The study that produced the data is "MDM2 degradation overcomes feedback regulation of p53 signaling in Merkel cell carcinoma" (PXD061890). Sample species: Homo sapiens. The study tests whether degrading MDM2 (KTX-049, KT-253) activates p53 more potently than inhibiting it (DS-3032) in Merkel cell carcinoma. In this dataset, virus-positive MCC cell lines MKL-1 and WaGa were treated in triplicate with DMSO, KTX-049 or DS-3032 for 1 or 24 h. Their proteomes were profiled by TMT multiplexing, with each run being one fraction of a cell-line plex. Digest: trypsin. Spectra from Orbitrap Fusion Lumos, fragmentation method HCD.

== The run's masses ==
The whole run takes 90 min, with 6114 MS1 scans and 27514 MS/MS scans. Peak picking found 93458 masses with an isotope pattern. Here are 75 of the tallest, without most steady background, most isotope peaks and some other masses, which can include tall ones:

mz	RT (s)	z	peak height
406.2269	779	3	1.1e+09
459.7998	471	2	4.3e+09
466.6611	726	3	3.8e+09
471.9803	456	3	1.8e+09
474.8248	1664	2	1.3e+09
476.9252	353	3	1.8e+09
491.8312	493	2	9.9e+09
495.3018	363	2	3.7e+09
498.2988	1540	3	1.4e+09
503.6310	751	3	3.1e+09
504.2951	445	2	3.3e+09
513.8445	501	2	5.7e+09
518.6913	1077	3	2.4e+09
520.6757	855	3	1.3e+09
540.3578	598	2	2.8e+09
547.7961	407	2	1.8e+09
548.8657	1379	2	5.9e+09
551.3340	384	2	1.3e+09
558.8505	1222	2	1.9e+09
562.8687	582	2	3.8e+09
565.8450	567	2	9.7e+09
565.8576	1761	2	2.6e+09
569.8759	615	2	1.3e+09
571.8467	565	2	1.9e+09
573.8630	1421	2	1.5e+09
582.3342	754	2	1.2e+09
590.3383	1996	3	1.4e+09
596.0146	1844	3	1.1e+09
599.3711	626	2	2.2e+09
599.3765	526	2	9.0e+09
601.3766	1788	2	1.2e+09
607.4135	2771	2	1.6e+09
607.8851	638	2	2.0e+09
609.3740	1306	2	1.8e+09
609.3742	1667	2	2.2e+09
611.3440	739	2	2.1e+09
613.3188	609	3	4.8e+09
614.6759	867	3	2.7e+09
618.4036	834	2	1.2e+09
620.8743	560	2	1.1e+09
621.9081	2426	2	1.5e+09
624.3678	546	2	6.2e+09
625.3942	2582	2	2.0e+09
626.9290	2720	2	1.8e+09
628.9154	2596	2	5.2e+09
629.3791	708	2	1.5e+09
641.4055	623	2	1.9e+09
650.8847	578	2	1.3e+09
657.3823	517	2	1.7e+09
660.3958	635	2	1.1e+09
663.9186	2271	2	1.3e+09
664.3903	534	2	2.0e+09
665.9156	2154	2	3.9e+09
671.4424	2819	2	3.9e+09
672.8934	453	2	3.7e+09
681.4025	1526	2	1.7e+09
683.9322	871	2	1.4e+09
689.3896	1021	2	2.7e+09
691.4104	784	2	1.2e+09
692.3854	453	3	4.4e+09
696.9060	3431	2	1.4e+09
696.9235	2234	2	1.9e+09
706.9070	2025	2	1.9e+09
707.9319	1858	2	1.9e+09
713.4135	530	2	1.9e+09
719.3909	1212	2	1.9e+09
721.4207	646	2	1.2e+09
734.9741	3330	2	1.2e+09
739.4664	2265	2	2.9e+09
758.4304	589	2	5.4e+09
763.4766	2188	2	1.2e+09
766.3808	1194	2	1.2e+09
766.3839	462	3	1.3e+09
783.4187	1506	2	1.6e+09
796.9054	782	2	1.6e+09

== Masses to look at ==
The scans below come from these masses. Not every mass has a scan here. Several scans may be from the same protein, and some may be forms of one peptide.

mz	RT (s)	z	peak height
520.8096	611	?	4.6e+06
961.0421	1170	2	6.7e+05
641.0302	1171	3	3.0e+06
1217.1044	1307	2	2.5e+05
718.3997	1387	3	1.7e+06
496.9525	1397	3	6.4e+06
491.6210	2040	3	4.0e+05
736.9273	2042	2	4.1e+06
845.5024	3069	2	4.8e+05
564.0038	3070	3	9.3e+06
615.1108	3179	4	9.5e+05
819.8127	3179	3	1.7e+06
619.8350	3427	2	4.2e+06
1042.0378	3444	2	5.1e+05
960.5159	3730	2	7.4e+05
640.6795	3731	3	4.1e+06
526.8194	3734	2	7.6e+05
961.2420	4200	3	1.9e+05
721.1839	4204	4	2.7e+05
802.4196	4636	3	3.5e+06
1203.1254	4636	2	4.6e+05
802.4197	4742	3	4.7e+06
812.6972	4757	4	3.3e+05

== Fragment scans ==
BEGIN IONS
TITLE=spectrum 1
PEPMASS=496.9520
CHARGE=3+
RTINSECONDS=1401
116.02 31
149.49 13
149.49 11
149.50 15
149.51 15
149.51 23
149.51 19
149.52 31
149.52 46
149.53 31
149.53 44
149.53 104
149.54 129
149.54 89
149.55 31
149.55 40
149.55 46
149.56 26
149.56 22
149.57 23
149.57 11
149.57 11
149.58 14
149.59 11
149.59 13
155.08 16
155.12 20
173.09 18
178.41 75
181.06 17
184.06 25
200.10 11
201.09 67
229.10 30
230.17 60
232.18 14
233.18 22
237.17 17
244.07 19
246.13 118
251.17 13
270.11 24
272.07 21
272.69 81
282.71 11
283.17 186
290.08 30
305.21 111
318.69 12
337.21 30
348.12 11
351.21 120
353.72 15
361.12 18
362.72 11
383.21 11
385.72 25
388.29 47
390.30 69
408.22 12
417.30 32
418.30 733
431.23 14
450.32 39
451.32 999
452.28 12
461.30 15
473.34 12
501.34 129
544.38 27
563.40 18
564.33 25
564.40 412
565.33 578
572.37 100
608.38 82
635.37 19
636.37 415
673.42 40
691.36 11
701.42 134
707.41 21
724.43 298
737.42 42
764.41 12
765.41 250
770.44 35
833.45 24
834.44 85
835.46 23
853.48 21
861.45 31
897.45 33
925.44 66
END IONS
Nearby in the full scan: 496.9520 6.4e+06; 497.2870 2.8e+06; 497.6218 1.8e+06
Putative peptide: [TMTpro]-LM[Oxidation]AEC[Carbamidomethyl]LK[TMTpro]
Confidence: 99%
Alternatives: none found
Peaks accounted for:
y1: 451.32
b1: 418.30
b2: 565.33
b3: 636.37
y2: 564.40
y3: 724.43
b4: 765.41
b4-CH4SO: 701.42
b2-CH4SO: 501.34
cleaved tag: 305.21
b3-CH4SO: 572.37
a3: 608.38
a1: 390.30
int. AE: 201.09
b5: 925.44
a4: 737.42
a5: 897.45
b5-CH4SO: 861.45
int. EC[Carbamidomethyl]: 290.08
y4-H2O: 835.46
y3-NH3: 707.41
y4: 853.48
int. EC[Carbamidomethyl]-H2O: 272.07
int. AE-CO: 173.09
int. AEC[Carbamidomethyl]: 361.12
int. M[Oxidation]AE: 348.12
y2++: 282.71
y3++: 362.72

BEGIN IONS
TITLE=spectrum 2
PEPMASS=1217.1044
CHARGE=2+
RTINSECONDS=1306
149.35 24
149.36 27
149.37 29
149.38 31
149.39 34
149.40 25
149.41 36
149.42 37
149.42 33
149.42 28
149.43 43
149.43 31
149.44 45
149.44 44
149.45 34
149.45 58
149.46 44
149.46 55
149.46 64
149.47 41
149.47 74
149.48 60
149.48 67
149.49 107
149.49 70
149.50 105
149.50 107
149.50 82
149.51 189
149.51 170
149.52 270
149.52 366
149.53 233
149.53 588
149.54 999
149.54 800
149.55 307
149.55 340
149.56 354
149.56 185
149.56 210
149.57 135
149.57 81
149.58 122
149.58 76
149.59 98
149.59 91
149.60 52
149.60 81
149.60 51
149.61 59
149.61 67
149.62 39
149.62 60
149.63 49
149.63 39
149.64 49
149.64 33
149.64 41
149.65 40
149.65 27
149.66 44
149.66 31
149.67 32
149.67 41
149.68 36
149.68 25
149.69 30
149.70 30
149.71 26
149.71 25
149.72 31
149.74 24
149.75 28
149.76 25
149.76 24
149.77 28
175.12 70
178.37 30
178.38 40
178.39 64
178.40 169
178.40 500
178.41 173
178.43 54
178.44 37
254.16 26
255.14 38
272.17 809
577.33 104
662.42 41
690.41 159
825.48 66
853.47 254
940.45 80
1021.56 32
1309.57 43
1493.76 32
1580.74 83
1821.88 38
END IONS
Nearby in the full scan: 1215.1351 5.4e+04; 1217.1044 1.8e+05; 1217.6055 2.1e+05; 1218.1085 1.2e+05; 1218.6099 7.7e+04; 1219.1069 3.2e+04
Putative peptide: [TMTpro]-GSQLYPAQQTDVYYQDPR
Confidence: 90%
Alternatives: none found
Peaks accounted for:
y2: 272.17
b5: 853.47
b4: 690.41
b3: 577.33
y13: 1580.74
y7: 940.45
y1: 175.12
a5: 825.48
a4: 662.42
y2-NH3: 255.14
b11: 1493.76
b7: 1021.56
y2-H2O: 254.16

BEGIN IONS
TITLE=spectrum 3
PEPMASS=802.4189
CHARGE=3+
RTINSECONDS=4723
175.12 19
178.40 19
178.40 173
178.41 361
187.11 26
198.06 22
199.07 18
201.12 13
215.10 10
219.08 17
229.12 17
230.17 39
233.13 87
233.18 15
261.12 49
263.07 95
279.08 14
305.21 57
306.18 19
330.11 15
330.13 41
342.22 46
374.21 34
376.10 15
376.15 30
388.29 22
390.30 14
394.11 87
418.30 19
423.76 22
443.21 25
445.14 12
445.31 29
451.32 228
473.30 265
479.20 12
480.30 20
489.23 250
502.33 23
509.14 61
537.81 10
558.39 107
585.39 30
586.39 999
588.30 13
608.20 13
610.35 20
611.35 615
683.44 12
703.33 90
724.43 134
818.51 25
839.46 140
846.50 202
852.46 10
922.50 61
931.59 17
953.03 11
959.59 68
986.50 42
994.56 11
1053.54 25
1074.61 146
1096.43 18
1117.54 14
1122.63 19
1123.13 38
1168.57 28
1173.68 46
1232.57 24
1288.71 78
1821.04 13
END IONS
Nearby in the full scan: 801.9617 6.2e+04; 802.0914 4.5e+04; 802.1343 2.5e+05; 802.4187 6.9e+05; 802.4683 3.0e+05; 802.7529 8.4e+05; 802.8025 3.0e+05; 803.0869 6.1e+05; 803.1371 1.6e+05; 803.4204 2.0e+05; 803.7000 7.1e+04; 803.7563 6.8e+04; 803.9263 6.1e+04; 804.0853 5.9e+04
Putative peptide: [TMTpro]-PALPYLDVDMM[Oxidation]DIC[Carbamidomethyl]K[TMTpro]
Confidence: 95%
Alternatives: none found
Peaks accounted for:
b3: 586.39
y2: 611.35
b2: 473.30
int. PYLD: 489.23
y1: 451.32
b5: 846.50
b7: 1074.61
y4: 839.46
y3: 724.43
a3: 558.39
int. M[Oxidation]D: 263.07
int. PYLDVD: 703.33
int. DMM[Oxidation]: 394.11
int. PY-CO: 233.13
b9: 1288.71
b6: 959.59
int. DMM[Oxidation]D: 509.14
y5-CH4SO: 922.50
cleaved tag: 305.21
int. PY: 261.12
b8: 1173.68
y5: 986.50
int. DVD: 330.13
int. LPY: 374.21
int. M[Oxidation]DI: 376.15
a2: 445.31
y7-CH4SO: 1168.57
int. DV-CO: 187.11
int. LDVD: 443.21
y6-CH4SO: 1053.54
a5: 818.51
y7: 1232.57
y2++: 306.18
int. LD: 229.12
a6: 931.59
y6: 1117.54
int. MM[Oxidation]: 279.08
int. LD-CO: 201.12
int. PYLDV: 588.30
b4: 683.44
int. DV: 215.10

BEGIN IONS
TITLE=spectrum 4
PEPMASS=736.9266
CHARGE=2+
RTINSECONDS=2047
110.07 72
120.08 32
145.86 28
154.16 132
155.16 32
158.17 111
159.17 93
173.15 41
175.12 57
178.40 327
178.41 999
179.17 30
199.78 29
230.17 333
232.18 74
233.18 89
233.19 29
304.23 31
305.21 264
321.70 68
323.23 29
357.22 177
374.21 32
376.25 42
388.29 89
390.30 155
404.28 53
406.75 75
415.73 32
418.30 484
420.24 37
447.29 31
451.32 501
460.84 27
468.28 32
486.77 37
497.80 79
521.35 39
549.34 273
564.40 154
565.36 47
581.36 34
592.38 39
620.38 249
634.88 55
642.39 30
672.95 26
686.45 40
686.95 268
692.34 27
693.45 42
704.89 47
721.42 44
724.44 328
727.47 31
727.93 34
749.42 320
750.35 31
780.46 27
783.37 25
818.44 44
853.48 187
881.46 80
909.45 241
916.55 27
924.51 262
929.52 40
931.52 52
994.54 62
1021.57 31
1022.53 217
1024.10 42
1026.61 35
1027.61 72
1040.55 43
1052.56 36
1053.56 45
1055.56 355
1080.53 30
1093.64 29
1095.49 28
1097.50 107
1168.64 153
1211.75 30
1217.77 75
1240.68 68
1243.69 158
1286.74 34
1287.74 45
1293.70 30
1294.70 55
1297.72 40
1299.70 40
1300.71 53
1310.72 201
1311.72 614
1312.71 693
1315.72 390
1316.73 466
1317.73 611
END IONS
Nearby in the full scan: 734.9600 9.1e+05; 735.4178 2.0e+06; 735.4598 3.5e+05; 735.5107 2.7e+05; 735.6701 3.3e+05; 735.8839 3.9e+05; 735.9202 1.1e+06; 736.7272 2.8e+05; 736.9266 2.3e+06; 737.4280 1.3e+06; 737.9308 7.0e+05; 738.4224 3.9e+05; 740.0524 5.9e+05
Compared with scan 1, the neutral mass is about 16.00 Da lighter. Shared peaks include scan 1's b1, y1, y2, y3 and y4. Moved by the same mass: that scan's b2 to 549.34, b3 to 620.38, b4 to 749.42, b5 to 909.45.
Putative peptide: [TMTpro]-LMAEC[Carbamidomethyl]LK[TMTpro]
Confidence: 99%
Alternatives: none found
Peaks accounted for:
y1: 451.32
b1: 418.30
y6: 1055.56
y3: 724.44
b4: 749.42
b2: 549.34
cleaved tag: 305.21
y5: 924.51
b3: 620.38
b5: 909.45
b6: 1022.53
y4: 853.48
a1: 390.30
y2: 564.40
a5: 881.46
a6: 994.54
a4: 721.42
a3: 592.38
a2: 521.35
precursor-H2O++: 727.93

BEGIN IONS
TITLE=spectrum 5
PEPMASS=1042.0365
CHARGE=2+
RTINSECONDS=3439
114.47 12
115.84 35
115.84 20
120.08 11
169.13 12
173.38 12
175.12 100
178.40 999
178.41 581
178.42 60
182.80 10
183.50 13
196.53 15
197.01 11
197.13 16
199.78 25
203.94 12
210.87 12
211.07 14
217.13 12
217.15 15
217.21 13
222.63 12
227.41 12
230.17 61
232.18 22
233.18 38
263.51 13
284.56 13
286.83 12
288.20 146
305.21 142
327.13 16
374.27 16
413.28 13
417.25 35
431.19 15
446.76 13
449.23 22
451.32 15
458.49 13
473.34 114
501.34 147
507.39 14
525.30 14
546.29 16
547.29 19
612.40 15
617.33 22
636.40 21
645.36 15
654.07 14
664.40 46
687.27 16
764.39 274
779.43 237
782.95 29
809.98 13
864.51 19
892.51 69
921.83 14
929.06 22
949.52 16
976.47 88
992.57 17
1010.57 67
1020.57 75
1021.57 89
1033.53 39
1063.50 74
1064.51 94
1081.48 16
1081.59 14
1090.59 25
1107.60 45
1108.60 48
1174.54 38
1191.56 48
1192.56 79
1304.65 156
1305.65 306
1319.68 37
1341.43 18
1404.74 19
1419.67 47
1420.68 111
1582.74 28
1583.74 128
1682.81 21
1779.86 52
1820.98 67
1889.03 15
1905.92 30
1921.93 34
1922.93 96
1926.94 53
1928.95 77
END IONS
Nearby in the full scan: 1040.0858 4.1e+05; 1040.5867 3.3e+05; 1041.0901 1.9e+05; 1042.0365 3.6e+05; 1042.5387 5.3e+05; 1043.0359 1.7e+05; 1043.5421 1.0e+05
Putative peptide: [TMTpro]-PVYDIQSPDFAEELR
Confidence: 99%
Alternatives: none found
Peaks accounted for:
y6: 764.39
b4: 779.43
y11: 1304.65
b2: 501.34
y2: 288.20
cleaved tag: 305.21
a2: 473.34
y1: 175.12
y9 13C: 1064.51
b6 13C: 1021.57
y8: 976.47
b6: 1020.57
y9: 1063.50
b5: 892.51
b7 13C: 1108.60
y10: 1191.56
y12: 1419.67
b3: 664.40
b7: 1107.60
precursor-NH3++: 1033.53
y10-NH3: 1174.54
b9: 1319.68
y3: 417.25
y13: 1582.74
y5: 617.33
a3: 636.40
a5: 864.51
a6: 992.57
y4: 546.29
a1: 374.27
int. PDFA: 431.19
immonium F: 120.08

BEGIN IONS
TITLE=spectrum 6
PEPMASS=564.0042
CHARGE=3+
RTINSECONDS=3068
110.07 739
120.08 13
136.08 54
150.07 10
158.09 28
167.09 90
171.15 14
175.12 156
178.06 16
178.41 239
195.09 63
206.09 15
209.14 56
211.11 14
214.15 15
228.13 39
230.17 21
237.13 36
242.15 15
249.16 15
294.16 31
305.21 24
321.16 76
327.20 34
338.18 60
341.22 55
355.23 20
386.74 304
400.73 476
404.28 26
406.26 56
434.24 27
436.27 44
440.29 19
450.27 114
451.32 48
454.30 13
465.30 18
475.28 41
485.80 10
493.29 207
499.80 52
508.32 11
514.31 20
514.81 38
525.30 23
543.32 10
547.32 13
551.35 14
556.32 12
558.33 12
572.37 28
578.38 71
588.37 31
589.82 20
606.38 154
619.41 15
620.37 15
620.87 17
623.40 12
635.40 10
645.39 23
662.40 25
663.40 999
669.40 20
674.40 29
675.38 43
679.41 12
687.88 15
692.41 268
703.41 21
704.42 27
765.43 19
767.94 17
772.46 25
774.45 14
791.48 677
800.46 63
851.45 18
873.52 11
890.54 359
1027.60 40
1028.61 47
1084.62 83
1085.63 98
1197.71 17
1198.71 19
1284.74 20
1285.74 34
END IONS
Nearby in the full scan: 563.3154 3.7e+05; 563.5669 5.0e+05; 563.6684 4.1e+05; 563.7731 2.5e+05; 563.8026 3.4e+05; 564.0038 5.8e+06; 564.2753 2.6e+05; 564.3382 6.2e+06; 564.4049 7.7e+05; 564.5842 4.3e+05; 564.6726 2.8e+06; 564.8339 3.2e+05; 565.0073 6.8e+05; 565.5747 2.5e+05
Putative peptide: [TMTpro]-TSIGHVVQLLYR
Confidence: 99%
Alternatives: none found
Peaks accounted for:
b4: 663.40
immonium H: 110.07
y6: 791.48
b5++: 400.73
y7: 890.54
y5: 692.41
b2: 493.29
y1: 175.12
b3: 606.38
b6++: 450.27
y9 13C: 1085.63
int. GH-CO: 167.09
y9: 1084.62
y2-NH3: 321.16
a3: 578.38
b5: 800.46
int. GH: 195.09
y2: 338.18
b1: 406.26
int. HV-CO: 209.14
int. VQL: 341.22
immonium Y: 136.08
b7++: 499.80
y8 13C: 1028.61
y5-NH3: 675.38
b2-H2O: 475.28
y8: 1027.60
int. VQ: 228.13
int. HV: 237.13
int. VVQ: 327.20
int. GHV: 294.16
b3-H2O: 588.37
y1-NH3: 158.09
y3-NH3: 434.24
a5: 772.46
cleaved tag: 305.21
b4-H2O: 645.39
y11: 1284.74
int. QLL: 355.23
y8++: 514.31
int. VVQL: 440.29
y10 13C: 1198.71
a2: 465.30
b9++ 13C: 620.87
y10: 1197.71
b9++: 620.37
int. QL-CO: 214.15
int. QL: 242.15
y6-NH3: 774.45
int. VQLL: 454.30
y4-NH3: 547.32
y7-NH3: 873.52
a4: 635.40

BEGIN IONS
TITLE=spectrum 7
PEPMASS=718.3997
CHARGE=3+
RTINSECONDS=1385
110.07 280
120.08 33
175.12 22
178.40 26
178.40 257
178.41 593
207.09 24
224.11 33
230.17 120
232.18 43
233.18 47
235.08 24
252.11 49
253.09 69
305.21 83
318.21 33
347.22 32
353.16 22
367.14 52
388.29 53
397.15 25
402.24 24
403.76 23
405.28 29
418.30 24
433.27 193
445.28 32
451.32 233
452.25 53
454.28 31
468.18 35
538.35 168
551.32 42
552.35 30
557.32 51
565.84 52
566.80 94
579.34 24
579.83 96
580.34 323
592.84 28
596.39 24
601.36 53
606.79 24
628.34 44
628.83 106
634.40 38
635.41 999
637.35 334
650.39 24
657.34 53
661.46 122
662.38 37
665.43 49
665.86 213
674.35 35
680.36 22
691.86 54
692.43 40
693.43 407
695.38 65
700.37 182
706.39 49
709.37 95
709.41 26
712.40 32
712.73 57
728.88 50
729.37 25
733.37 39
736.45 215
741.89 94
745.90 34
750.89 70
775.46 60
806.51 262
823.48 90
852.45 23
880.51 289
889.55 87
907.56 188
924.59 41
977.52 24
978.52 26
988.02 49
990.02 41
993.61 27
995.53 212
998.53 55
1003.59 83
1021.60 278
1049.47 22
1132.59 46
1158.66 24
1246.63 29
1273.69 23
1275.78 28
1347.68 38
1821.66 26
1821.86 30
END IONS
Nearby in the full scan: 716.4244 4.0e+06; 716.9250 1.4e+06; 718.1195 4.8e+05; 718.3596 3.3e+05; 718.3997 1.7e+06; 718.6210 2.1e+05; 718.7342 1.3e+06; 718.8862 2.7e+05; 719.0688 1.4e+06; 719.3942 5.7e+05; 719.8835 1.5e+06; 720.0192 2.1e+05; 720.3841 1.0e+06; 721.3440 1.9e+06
Putative peptide: [TMTpro]-QFILTNHDGSTPSK[TMTpro]
Confidence: 99%
Alternatives: none found
Peaks accounted for:
y3: 635.41
b3: 693.43
b8++: 637.35
b2: 580.34
y6: 880.51
immonium H: 110.07
b6: 1021.60
b4: 806.51
y1: 451.32
y4: 736.45
b9++: 665.86
y7: 995.53
b1: 433.27
b5: 907.56
b10-H2O++: 700.37
y2: 538.35
b8-NH3++: 628.83
b7++: 579.83
b10++: 709.37
y8++: 566.80
y5: 823.48
b5-H2O: 889.55
b6-H2O: 1003.59
cleaved tag: 305.21
b11-H2O++: 750.89
int. HD: 253.09
precursor-NH3+++: 712.73
b9-NH3++: 657.34
int. NHD: 367.14
a3: 665.43
int. NH: 252.11
y8: 1132.59
b8-H2O++: 628.34
y10: 1347.68
y10++: 674.35
int. TNHD: 468.18
int. NH-CO: 224.11
immonium F: 120.08
y3++: 318.21
precursor-H2O+++: 712.40
a2: 552.35
y9: 1246.63
a1: 405.28
a6: 993.61
y7-NH3: 978.52
int. HDGS: 397.15
y7-H2O: 977.52
b7: 1158.66
y13-NH3++: 852.45
b8: 1273.69
int. TNH: 353.16

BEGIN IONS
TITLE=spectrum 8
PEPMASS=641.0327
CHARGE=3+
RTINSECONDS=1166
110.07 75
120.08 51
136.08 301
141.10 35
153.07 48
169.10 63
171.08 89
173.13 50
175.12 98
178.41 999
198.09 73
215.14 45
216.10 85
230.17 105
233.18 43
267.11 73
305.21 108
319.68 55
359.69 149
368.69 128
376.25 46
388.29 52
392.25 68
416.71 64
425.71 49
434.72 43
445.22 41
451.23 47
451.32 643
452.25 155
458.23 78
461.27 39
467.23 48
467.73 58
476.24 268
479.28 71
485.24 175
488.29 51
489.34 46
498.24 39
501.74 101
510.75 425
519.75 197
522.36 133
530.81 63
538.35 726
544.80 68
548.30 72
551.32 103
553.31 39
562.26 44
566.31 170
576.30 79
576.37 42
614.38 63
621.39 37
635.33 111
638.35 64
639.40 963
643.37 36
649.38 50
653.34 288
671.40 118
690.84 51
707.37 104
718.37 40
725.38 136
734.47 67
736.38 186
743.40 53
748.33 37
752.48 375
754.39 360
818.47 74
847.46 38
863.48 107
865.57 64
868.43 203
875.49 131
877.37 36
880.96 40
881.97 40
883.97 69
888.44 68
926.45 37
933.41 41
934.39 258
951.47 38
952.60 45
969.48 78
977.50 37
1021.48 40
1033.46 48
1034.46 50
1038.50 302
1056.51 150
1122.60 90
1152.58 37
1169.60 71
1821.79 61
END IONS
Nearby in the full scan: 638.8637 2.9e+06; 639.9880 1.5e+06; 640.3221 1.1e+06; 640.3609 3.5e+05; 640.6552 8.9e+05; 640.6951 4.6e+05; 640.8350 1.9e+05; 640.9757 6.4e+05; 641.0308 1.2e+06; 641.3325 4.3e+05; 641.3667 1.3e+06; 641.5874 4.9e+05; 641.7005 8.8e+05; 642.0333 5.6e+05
Putative peptide: [TMTpro]-SSSSTNTSLLTSK[TMTpro]
Confidence: 99%
Alternatives: none found
Peaks accounted for:
y3: 639.40
y2: 538.35
y1: 451.32
y4: 752.48
b5: 754.39
b8-H2O: 1038.50
b4: 653.34
b6: 868.43
b5-H2O: 736.38
b3: 566.31
b8: 1056.51
b4-H2O: 635.33
cleaved tag: 305.21
int. TN: 216.10
b7: 969.48
int. TN-H2O: 198.09
b3-H2O: 548.30
b9: 1169.60
b2: 479.28
b1: 392.25
y4-H2O: 734.47
y5: 865.57
y6: 952.60
int. LT: 215.14
b2-H2O: 461.27
b7-H2O: 951.47
y3-H2O: 621.39
b9-NH3: 1152.58

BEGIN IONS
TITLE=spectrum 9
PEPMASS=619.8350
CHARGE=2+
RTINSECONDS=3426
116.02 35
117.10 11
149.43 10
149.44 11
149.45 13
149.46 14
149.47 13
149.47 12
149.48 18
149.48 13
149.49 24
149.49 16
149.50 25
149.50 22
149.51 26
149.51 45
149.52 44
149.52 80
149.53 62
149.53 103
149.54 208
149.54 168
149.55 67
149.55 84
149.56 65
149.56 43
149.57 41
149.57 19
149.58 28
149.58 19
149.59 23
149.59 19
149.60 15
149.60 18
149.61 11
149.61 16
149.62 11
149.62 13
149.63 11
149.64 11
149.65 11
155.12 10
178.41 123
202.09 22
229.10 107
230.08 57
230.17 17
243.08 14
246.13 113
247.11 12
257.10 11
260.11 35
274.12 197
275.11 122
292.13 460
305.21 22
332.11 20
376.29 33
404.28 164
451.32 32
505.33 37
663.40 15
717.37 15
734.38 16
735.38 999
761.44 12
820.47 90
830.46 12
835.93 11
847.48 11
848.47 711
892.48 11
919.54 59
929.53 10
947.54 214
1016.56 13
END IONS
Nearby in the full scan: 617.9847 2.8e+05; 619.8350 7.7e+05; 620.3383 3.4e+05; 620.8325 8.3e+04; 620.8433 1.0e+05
Putative peptide: [TMTpro]-VTDDLVC[Carbamidomethyl]L
Confidence: 95%
Alternatives: none found
Peaks accounted for:
b4: 735.38
b5: 848.47
y2: 292.13
b6: 947.54
y2-H2O: 274.12
b1: 404.28
a5: 820.47
a6: 919.54
b2: 505.33
int. VC[Carbamidomethyl]: 260.11
a1: 376.29
cleaved tag: 305.21
int. TDD: 332.11
b4-H2O: 717.37
b5-H2O: 830.46
b6-H2O: 929.53

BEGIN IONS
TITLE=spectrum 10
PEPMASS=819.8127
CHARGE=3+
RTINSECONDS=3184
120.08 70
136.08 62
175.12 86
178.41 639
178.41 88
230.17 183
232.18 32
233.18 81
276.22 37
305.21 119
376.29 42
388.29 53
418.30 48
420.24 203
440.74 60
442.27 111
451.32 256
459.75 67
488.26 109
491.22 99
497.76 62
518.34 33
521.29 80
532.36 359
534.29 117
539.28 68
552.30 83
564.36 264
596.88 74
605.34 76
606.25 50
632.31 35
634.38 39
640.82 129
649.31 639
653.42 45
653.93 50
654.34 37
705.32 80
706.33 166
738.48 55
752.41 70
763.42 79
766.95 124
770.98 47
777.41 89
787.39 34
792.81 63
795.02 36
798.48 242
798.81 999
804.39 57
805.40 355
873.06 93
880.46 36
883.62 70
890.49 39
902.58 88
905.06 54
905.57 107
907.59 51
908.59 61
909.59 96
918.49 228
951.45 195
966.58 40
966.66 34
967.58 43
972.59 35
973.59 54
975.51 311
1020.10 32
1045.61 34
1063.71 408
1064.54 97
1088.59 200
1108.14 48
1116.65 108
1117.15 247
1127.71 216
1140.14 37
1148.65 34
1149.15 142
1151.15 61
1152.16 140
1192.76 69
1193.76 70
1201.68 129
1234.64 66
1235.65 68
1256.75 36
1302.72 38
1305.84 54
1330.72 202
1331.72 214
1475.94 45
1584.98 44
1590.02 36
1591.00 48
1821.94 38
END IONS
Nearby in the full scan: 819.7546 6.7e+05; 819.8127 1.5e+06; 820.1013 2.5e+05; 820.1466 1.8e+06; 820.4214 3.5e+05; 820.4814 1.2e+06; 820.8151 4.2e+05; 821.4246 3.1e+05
Putative peptide: [TMTpro]-DNN[Deamidated]GVIGLLEPM[Oxidation]K[TMTpro]K[TMTpro]
Confidence: 98%
Alternatives: none found
Peaks accounted for:
b3: 649.31
y4-CH4SO: 1063.71
y4-CH4SO++: 532.36
b5: 805.40
b7: 975.51
y4++: 564.36
y1: 451.32
precursor-CH4SO+++: 798.48
b6: 918.49
y4: 1127.71
b10 13C: 1331.72
b1: 420.24
b10: 1330.72
b8: 1088.59
b4: 706.33
b9: 1201.68
cleaved tag: 305.21
b2: 534.29
y11++ 13C: 905.57
y11-CH4SO++: 873.06
a5: 777.41
y2: 883.62
y5-CH4SO 13C: 1193.76
y5-CH4SO: 1192.76
y11++: 905.06
y6-CH4SO: 1305.84
y8-CH4SO: 1475.94
a6: 890.49
a10: 1302.72
y5: 1256.75
b5-H2O: 787.39
y3-CH4SO: 966.66

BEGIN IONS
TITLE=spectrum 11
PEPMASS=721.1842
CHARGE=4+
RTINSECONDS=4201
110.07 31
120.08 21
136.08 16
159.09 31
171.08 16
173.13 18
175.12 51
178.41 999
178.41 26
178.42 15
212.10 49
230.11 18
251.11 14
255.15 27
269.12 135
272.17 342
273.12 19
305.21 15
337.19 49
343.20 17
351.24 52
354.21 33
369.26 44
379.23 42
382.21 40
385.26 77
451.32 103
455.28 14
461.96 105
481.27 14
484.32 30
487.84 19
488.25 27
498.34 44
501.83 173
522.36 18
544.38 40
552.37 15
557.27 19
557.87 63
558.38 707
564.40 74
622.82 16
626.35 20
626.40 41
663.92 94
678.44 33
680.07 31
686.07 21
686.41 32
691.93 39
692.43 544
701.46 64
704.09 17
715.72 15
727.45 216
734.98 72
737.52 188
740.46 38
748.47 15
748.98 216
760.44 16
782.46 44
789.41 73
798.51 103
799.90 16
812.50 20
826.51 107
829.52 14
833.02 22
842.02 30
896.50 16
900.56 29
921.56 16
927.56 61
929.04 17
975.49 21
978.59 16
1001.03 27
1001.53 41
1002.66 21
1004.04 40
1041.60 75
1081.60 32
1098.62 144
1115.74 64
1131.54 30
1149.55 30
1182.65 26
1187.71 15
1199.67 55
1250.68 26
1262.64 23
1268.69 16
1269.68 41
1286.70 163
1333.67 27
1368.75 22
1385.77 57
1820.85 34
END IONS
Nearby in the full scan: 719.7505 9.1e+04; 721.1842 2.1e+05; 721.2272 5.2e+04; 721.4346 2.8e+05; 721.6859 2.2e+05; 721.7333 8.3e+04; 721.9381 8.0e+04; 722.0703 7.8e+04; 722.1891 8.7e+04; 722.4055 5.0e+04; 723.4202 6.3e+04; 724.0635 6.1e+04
Putative peptide: [TMTpro]-K[TMTpro]PPALPNGIVSTGNTVTQLIPR
Confidence: 99%
Alternatives: none found
Peaks accounted for:
b5++: 558.38
b8++: 692.43
y2: 272.17
y6: 727.45
b9++: 748.98
b1: 737.52
b4++: 501.83
y12: 1286.70
y10: 1098.62
int. PNG: 269.12
y7: 826.51
b10++: 798.51
b7++: 663.92
y3: 385.26
y9: 1041.60
b5: 1115.74
y8: 927.56
y13: 1385.77
y11: 1199.67
y1: 175.12
int. PN: 212.10
b1++: 369.26
y4: 498.34
int. PPAL: 379.23
y5: 626.40
y12-NH3: 1269.68
int. LPNG: 382.21
b9-NH3++: 740.46
y10-NH3: 1081.60
b11++: 842.02
y2-NH3: 255.15
y11-NH3: 1182.65
b11-H2O++: 833.02
y13-NH3: 1368.75
b4: 1002.66
int. TGN: 273.12
int. TQ: 230.11
int. TQL: 343.20
y12-H2O: 1268.69
cleaved tag: 305.21
y8-H2O++: 455.28
int. PNGIV: 481.27

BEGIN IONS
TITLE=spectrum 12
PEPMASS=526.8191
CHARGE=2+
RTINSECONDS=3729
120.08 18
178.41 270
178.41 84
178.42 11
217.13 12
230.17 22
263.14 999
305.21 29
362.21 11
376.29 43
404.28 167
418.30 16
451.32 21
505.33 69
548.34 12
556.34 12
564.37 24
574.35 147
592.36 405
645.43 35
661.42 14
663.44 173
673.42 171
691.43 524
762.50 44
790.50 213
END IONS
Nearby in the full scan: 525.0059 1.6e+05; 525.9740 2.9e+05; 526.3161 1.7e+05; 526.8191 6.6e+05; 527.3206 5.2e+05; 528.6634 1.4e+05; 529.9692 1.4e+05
Putative peptide: [TMTpro]-VTSVVPF
Confidence: 98%
Alternatives: none found
Peaks accounted for:
y2: 263.14
b4: 691.43
b3: 592.36
b5: 790.50
a4: 663.44
b4-H2O: 673.42
b1: 404.28
b3-H2O: 574.35
b2: 505.33
a5: 762.50
a1: 376.29
cleaved tag: 305.21
a3: 564.37
immonium F: 120.08
y3: 362.21

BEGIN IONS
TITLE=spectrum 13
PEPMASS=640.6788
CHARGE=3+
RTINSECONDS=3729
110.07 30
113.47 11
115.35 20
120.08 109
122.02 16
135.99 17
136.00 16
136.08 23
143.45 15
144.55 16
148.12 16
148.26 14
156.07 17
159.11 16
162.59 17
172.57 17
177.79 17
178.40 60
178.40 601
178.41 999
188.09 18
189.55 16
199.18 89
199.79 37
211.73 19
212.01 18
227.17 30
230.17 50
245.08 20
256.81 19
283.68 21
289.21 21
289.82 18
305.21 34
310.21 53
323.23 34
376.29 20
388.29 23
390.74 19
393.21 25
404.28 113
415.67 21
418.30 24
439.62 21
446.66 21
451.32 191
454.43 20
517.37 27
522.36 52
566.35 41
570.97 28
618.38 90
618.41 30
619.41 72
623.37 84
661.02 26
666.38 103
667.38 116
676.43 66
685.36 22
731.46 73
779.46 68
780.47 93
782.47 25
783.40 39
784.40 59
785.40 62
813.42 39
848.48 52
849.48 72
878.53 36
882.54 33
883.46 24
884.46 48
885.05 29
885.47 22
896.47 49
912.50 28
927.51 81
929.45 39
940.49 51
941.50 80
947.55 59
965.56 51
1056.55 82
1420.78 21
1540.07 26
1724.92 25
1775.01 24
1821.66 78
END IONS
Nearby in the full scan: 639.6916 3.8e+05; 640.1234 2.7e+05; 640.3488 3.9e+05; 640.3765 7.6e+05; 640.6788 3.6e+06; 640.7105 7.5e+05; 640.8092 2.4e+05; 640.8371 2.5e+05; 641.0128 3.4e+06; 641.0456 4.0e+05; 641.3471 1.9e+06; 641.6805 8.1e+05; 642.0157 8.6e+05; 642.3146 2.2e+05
Putative peptide: [TMTpro]-VFDLC[Carbamidomethyl]VVC[Carbamidomethyl]GDK[TMTpro]
Confidence: 85%
Alternatives: anything else (confidence 15%)
Peaks accounted for:
y1: 451.32
b1: 404.28
immonium F: 120.08
b3: 666.38
y3: 623.37
b4: 779.46
y2: 566.35
y4: 783.40
cleaved tag: 305.21
y2++: 283.68
a1: 376.29

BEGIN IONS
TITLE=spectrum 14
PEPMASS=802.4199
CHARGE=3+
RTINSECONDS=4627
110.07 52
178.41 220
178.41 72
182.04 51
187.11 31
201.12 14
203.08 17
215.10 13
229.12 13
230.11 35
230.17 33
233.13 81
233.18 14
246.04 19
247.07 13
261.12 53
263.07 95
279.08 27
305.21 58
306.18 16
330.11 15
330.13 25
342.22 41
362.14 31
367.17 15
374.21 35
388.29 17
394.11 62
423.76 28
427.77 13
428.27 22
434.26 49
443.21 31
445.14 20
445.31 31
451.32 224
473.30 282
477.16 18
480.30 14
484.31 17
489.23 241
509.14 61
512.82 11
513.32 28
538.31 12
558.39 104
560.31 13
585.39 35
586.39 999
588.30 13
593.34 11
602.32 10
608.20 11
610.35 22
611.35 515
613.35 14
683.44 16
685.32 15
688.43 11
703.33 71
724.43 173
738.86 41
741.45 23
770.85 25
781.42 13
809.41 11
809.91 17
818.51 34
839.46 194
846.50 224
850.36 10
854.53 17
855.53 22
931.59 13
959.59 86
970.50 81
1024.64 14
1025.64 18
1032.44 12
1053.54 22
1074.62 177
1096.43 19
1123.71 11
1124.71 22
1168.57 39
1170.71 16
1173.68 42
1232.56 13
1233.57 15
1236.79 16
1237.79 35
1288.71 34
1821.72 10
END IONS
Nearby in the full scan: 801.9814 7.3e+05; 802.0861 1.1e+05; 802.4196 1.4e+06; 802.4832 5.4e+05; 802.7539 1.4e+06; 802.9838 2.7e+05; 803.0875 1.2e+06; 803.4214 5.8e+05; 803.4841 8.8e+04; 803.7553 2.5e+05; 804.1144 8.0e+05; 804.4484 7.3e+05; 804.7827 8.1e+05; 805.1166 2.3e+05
Same precursor as scan 3, but 2 min earlier. A modification may sit on another residue here, which would move the fragments between the two sites. Shared peaks include scan 3's b8, b9, y1, y2, y2++, y3, y4 and y7.
Putative peptide: [TMTpro]-PALPYLDVDM[Oxidation]MDIC[Carbamidomethyl]K[TMTpro]
Confidence: 95%
Alternatives: none found
Peaks accounted for:
b3: 586.39
y2: 611.35
b2: 473.30
int. PYLD: 489.23
y1: 451.32
b5: 846.50
y4: 839.46
b7: 1074.62
y3: 724.43
a3: 558.39
int. DM[Oxidation]: 263.07
b6: 959.59
int. PY-CO: 233.13
y5: 970.50
int. PYLDVD: 703.33
int. DM[Oxidation]M: 394.11
int. DM[Oxidation]MD: 509.14
cleaved tag: 305.21
int. PY: 261.12
b8: 1173.68
y7-CH4SO: 1168.57
int. LPY: 374.21
b9: 1288.71
a5: 818.51
a2: 445.31
int. VDM[Oxidation]: 362.14
int. DV-CO: 187.11
int. LDVD: 443.21
int. M[Oxidation]M: 279.08
int. DVD: 330.13
y6-CH4SO: 1053.54
int. DVDM[Oxidation]: 477.16
y2++: 306.18
b4: 683.44
y7 13C: 1233.57
int. LD-CO: 201.12
y7: 1232.56
a6: 931.59
int. MD: 247.07
int. DV: 215.10
int. LD: 229.12
int. PYLDV: 588.30
y2-H2O: 593.34

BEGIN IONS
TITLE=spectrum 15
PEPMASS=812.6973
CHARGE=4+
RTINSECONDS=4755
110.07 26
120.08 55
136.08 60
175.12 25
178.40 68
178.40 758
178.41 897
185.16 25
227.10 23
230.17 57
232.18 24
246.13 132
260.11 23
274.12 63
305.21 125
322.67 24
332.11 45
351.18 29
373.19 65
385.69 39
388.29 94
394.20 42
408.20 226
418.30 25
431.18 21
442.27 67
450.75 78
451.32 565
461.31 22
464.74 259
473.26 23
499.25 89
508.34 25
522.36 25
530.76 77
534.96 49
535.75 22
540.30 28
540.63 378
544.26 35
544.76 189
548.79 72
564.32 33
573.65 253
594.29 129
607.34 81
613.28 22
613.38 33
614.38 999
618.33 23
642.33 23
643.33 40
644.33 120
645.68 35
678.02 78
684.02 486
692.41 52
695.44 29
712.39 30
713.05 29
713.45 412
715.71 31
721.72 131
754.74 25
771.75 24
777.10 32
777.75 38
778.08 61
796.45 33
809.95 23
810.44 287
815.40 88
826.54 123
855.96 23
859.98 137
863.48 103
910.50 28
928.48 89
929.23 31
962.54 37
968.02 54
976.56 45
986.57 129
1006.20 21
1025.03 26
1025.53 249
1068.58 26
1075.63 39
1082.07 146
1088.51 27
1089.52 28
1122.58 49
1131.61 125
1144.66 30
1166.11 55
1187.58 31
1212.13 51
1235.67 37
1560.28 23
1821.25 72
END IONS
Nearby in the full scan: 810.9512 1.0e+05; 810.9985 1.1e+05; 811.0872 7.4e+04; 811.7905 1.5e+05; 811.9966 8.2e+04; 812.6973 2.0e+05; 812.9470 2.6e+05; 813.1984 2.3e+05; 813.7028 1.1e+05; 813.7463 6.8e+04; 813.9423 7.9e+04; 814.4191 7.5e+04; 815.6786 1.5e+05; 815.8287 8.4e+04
Putative peptide: [TMTpro]-HSDGNLC[Carbamidomethyl]VK[TMTpro]VTDDLVC[Carbamidomethyl]LVYK[TMTpro]
Confidence: 99%
Alternatives: none found
Peaks accounted for:
y2: 614.38
y1: 451.32
b13+++: 684.02
y3: 713.45
b9+++: 540.63
b9++: 810.44
b6++: 464.74
b10+++: 573.65
b13++: 1025.53
b5++: 408.20
b7++: 544.76
b14++: 1082.07
b10++: 859.98
int. LC[Carbamidomethyl]-CO: 246.13
b14+++: 721.72
y5: 986.57
b8++: 594.29
b15++: 1131.61
cleaved tag: 305.21
y4: 826.54
b3: 644.33
b6: 928.48
b5: 815.40
b11+++: 607.34
b1: 442.27
int. LC[Carbamidomethyl]V: 373.19
int. LC[Carbamidomethyl]: 274.12
immonium Y: 136.08
b12++: 968.02
int. C[Carbamidomethyl]VK[TMTpro]: 692.41
int. TDD: 332.11
b12+++: 645.68
b8: 1187.58
b4++: 351.18
y3-H2O: 695.44
b7 13C: 1089.52
b11++: 910.50
b7: 1088.51
immonium H: 110.07
b15+++: 754.74
b3++: 322.67
int. C[Carbamidomethyl]V: 260.11
b7-H2O++: 535.75
int. VTDD: 431.18

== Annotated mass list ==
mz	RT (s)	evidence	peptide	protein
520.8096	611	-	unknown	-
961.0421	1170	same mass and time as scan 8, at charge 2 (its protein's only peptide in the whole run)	[TMTpro]-SSSSTNTSLLTSK[TMTpro]	CDKN2AIP (rests on one peptide)
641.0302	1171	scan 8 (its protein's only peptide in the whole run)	[TMTpro]-SSSSTNTSLLTSK[TMTpro]	CDKN2AIP (rests on one peptide)
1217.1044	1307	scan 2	[TMTpro]-GSQLYPAQQTDVYYQDPR	RC3H1
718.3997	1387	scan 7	[TMTpro]-QFILTNHDGSTPSK[TMTpro]	NR2C1
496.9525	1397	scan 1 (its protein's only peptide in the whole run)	[TMTpro]-LM[Oxidation]AEC[Carbamidomethyl]LK[TMTpro]	BRAF (rests on one peptide)
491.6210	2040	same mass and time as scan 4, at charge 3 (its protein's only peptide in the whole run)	[TMTpro]-LMAEC[Carbamidomethyl]LK[TMTpro]	BRAF (rests on one peptide)
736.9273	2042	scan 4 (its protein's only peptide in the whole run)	[TMTpro]-LMAEC[Carbamidomethyl]LK[TMTpro]	BRAF (rests on one peptide)
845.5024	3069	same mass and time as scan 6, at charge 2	[TMTpro]-TSIGHVVQLLYR	RC3H1 (or a close relative)
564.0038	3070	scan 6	[TMTpro]-TSIGHVVQLLYR	RC3H1 (or a close relative)
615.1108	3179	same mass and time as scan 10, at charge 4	[TMTpro]-DNN[Deamidated]GVIGLLEPM[Oxidation]K[TMTpro]K[TMTpro]	RCC1
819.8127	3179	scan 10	[TMTpro]-DNN[Deamidated]GVIGLLEPM[Oxidation]K[TMTpro]K[TMTpro]	RCC1
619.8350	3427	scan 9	[TMTpro]-VTDDLVC[Carbamidomethyl]L	SRP9
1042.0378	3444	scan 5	[TMTpro]-PVYDIQSPDFAEELR	SCRIB
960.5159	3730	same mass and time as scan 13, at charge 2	[TMTpro]-VFDLC[Carbamidomethyl]VVC[Carbamidomethyl]GDK[TMTpro]	NR2C1
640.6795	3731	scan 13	[TMTpro]-VFDLC[Carbamidomethyl]VVC[Carbamidomethyl]GDK[TMTpro]	NR2C1
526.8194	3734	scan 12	[TMTpro]-VTSVVPF	ADNP2
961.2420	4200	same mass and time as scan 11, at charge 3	[TMTpro]-K[TMTpro]PPALPNGIVSTGNTVTQLIPR	RC3H1
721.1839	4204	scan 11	[TMTpro]-K[TMTpro]PPALPNGIVSTGNTVTQLIPR	RC3H1
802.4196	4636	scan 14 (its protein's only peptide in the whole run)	[TMTpro]-PALPYLDVDM[Oxidation]MDIC[Carbamidomethyl]K[TMTpro]	COPS3 (rests on one peptide)
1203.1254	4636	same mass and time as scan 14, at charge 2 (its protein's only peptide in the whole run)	[TMTpro]-PALPYLDVDM[Oxidation]MDIC[Carbamidomethyl]K[TMTpro]	COPS3 (rests on one peptide)
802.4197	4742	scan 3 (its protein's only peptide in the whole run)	[TMTpro]-PALPYLDVDMM[Oxidation]DIC[Carbamidomethyl]K[TMTpro]	COPS3 (rests on one peptide)
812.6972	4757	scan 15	[TMTpro]-HSDGNLC[Carbamidomethyl]VK[TMTpro]VTDDLVC[Carbamidomethyl]LVYK[TMTpro]	SRP9

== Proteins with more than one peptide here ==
- Scans 2, 6 and 11: 3 peptides of Roquin-1 (RC3H1, Q5TC82). These scans cover residues 240-251, 489-510 and 580-597 of its 1133 residues. 1 of the peptides could also come from a close relative.
- Scans 7 and 13: 2 peptides of Nuclear receptor subfamily 2 group C member 1 (NR2C1, P13056). These scans cover residues 43-56 and 109-119 of its 603 residues.
- Scans 9 and 15: 2 peptides of Signal recognition particle 9 kDa protein (SRP9, P49458). These scans cover residues 33-52 of its 86 residues.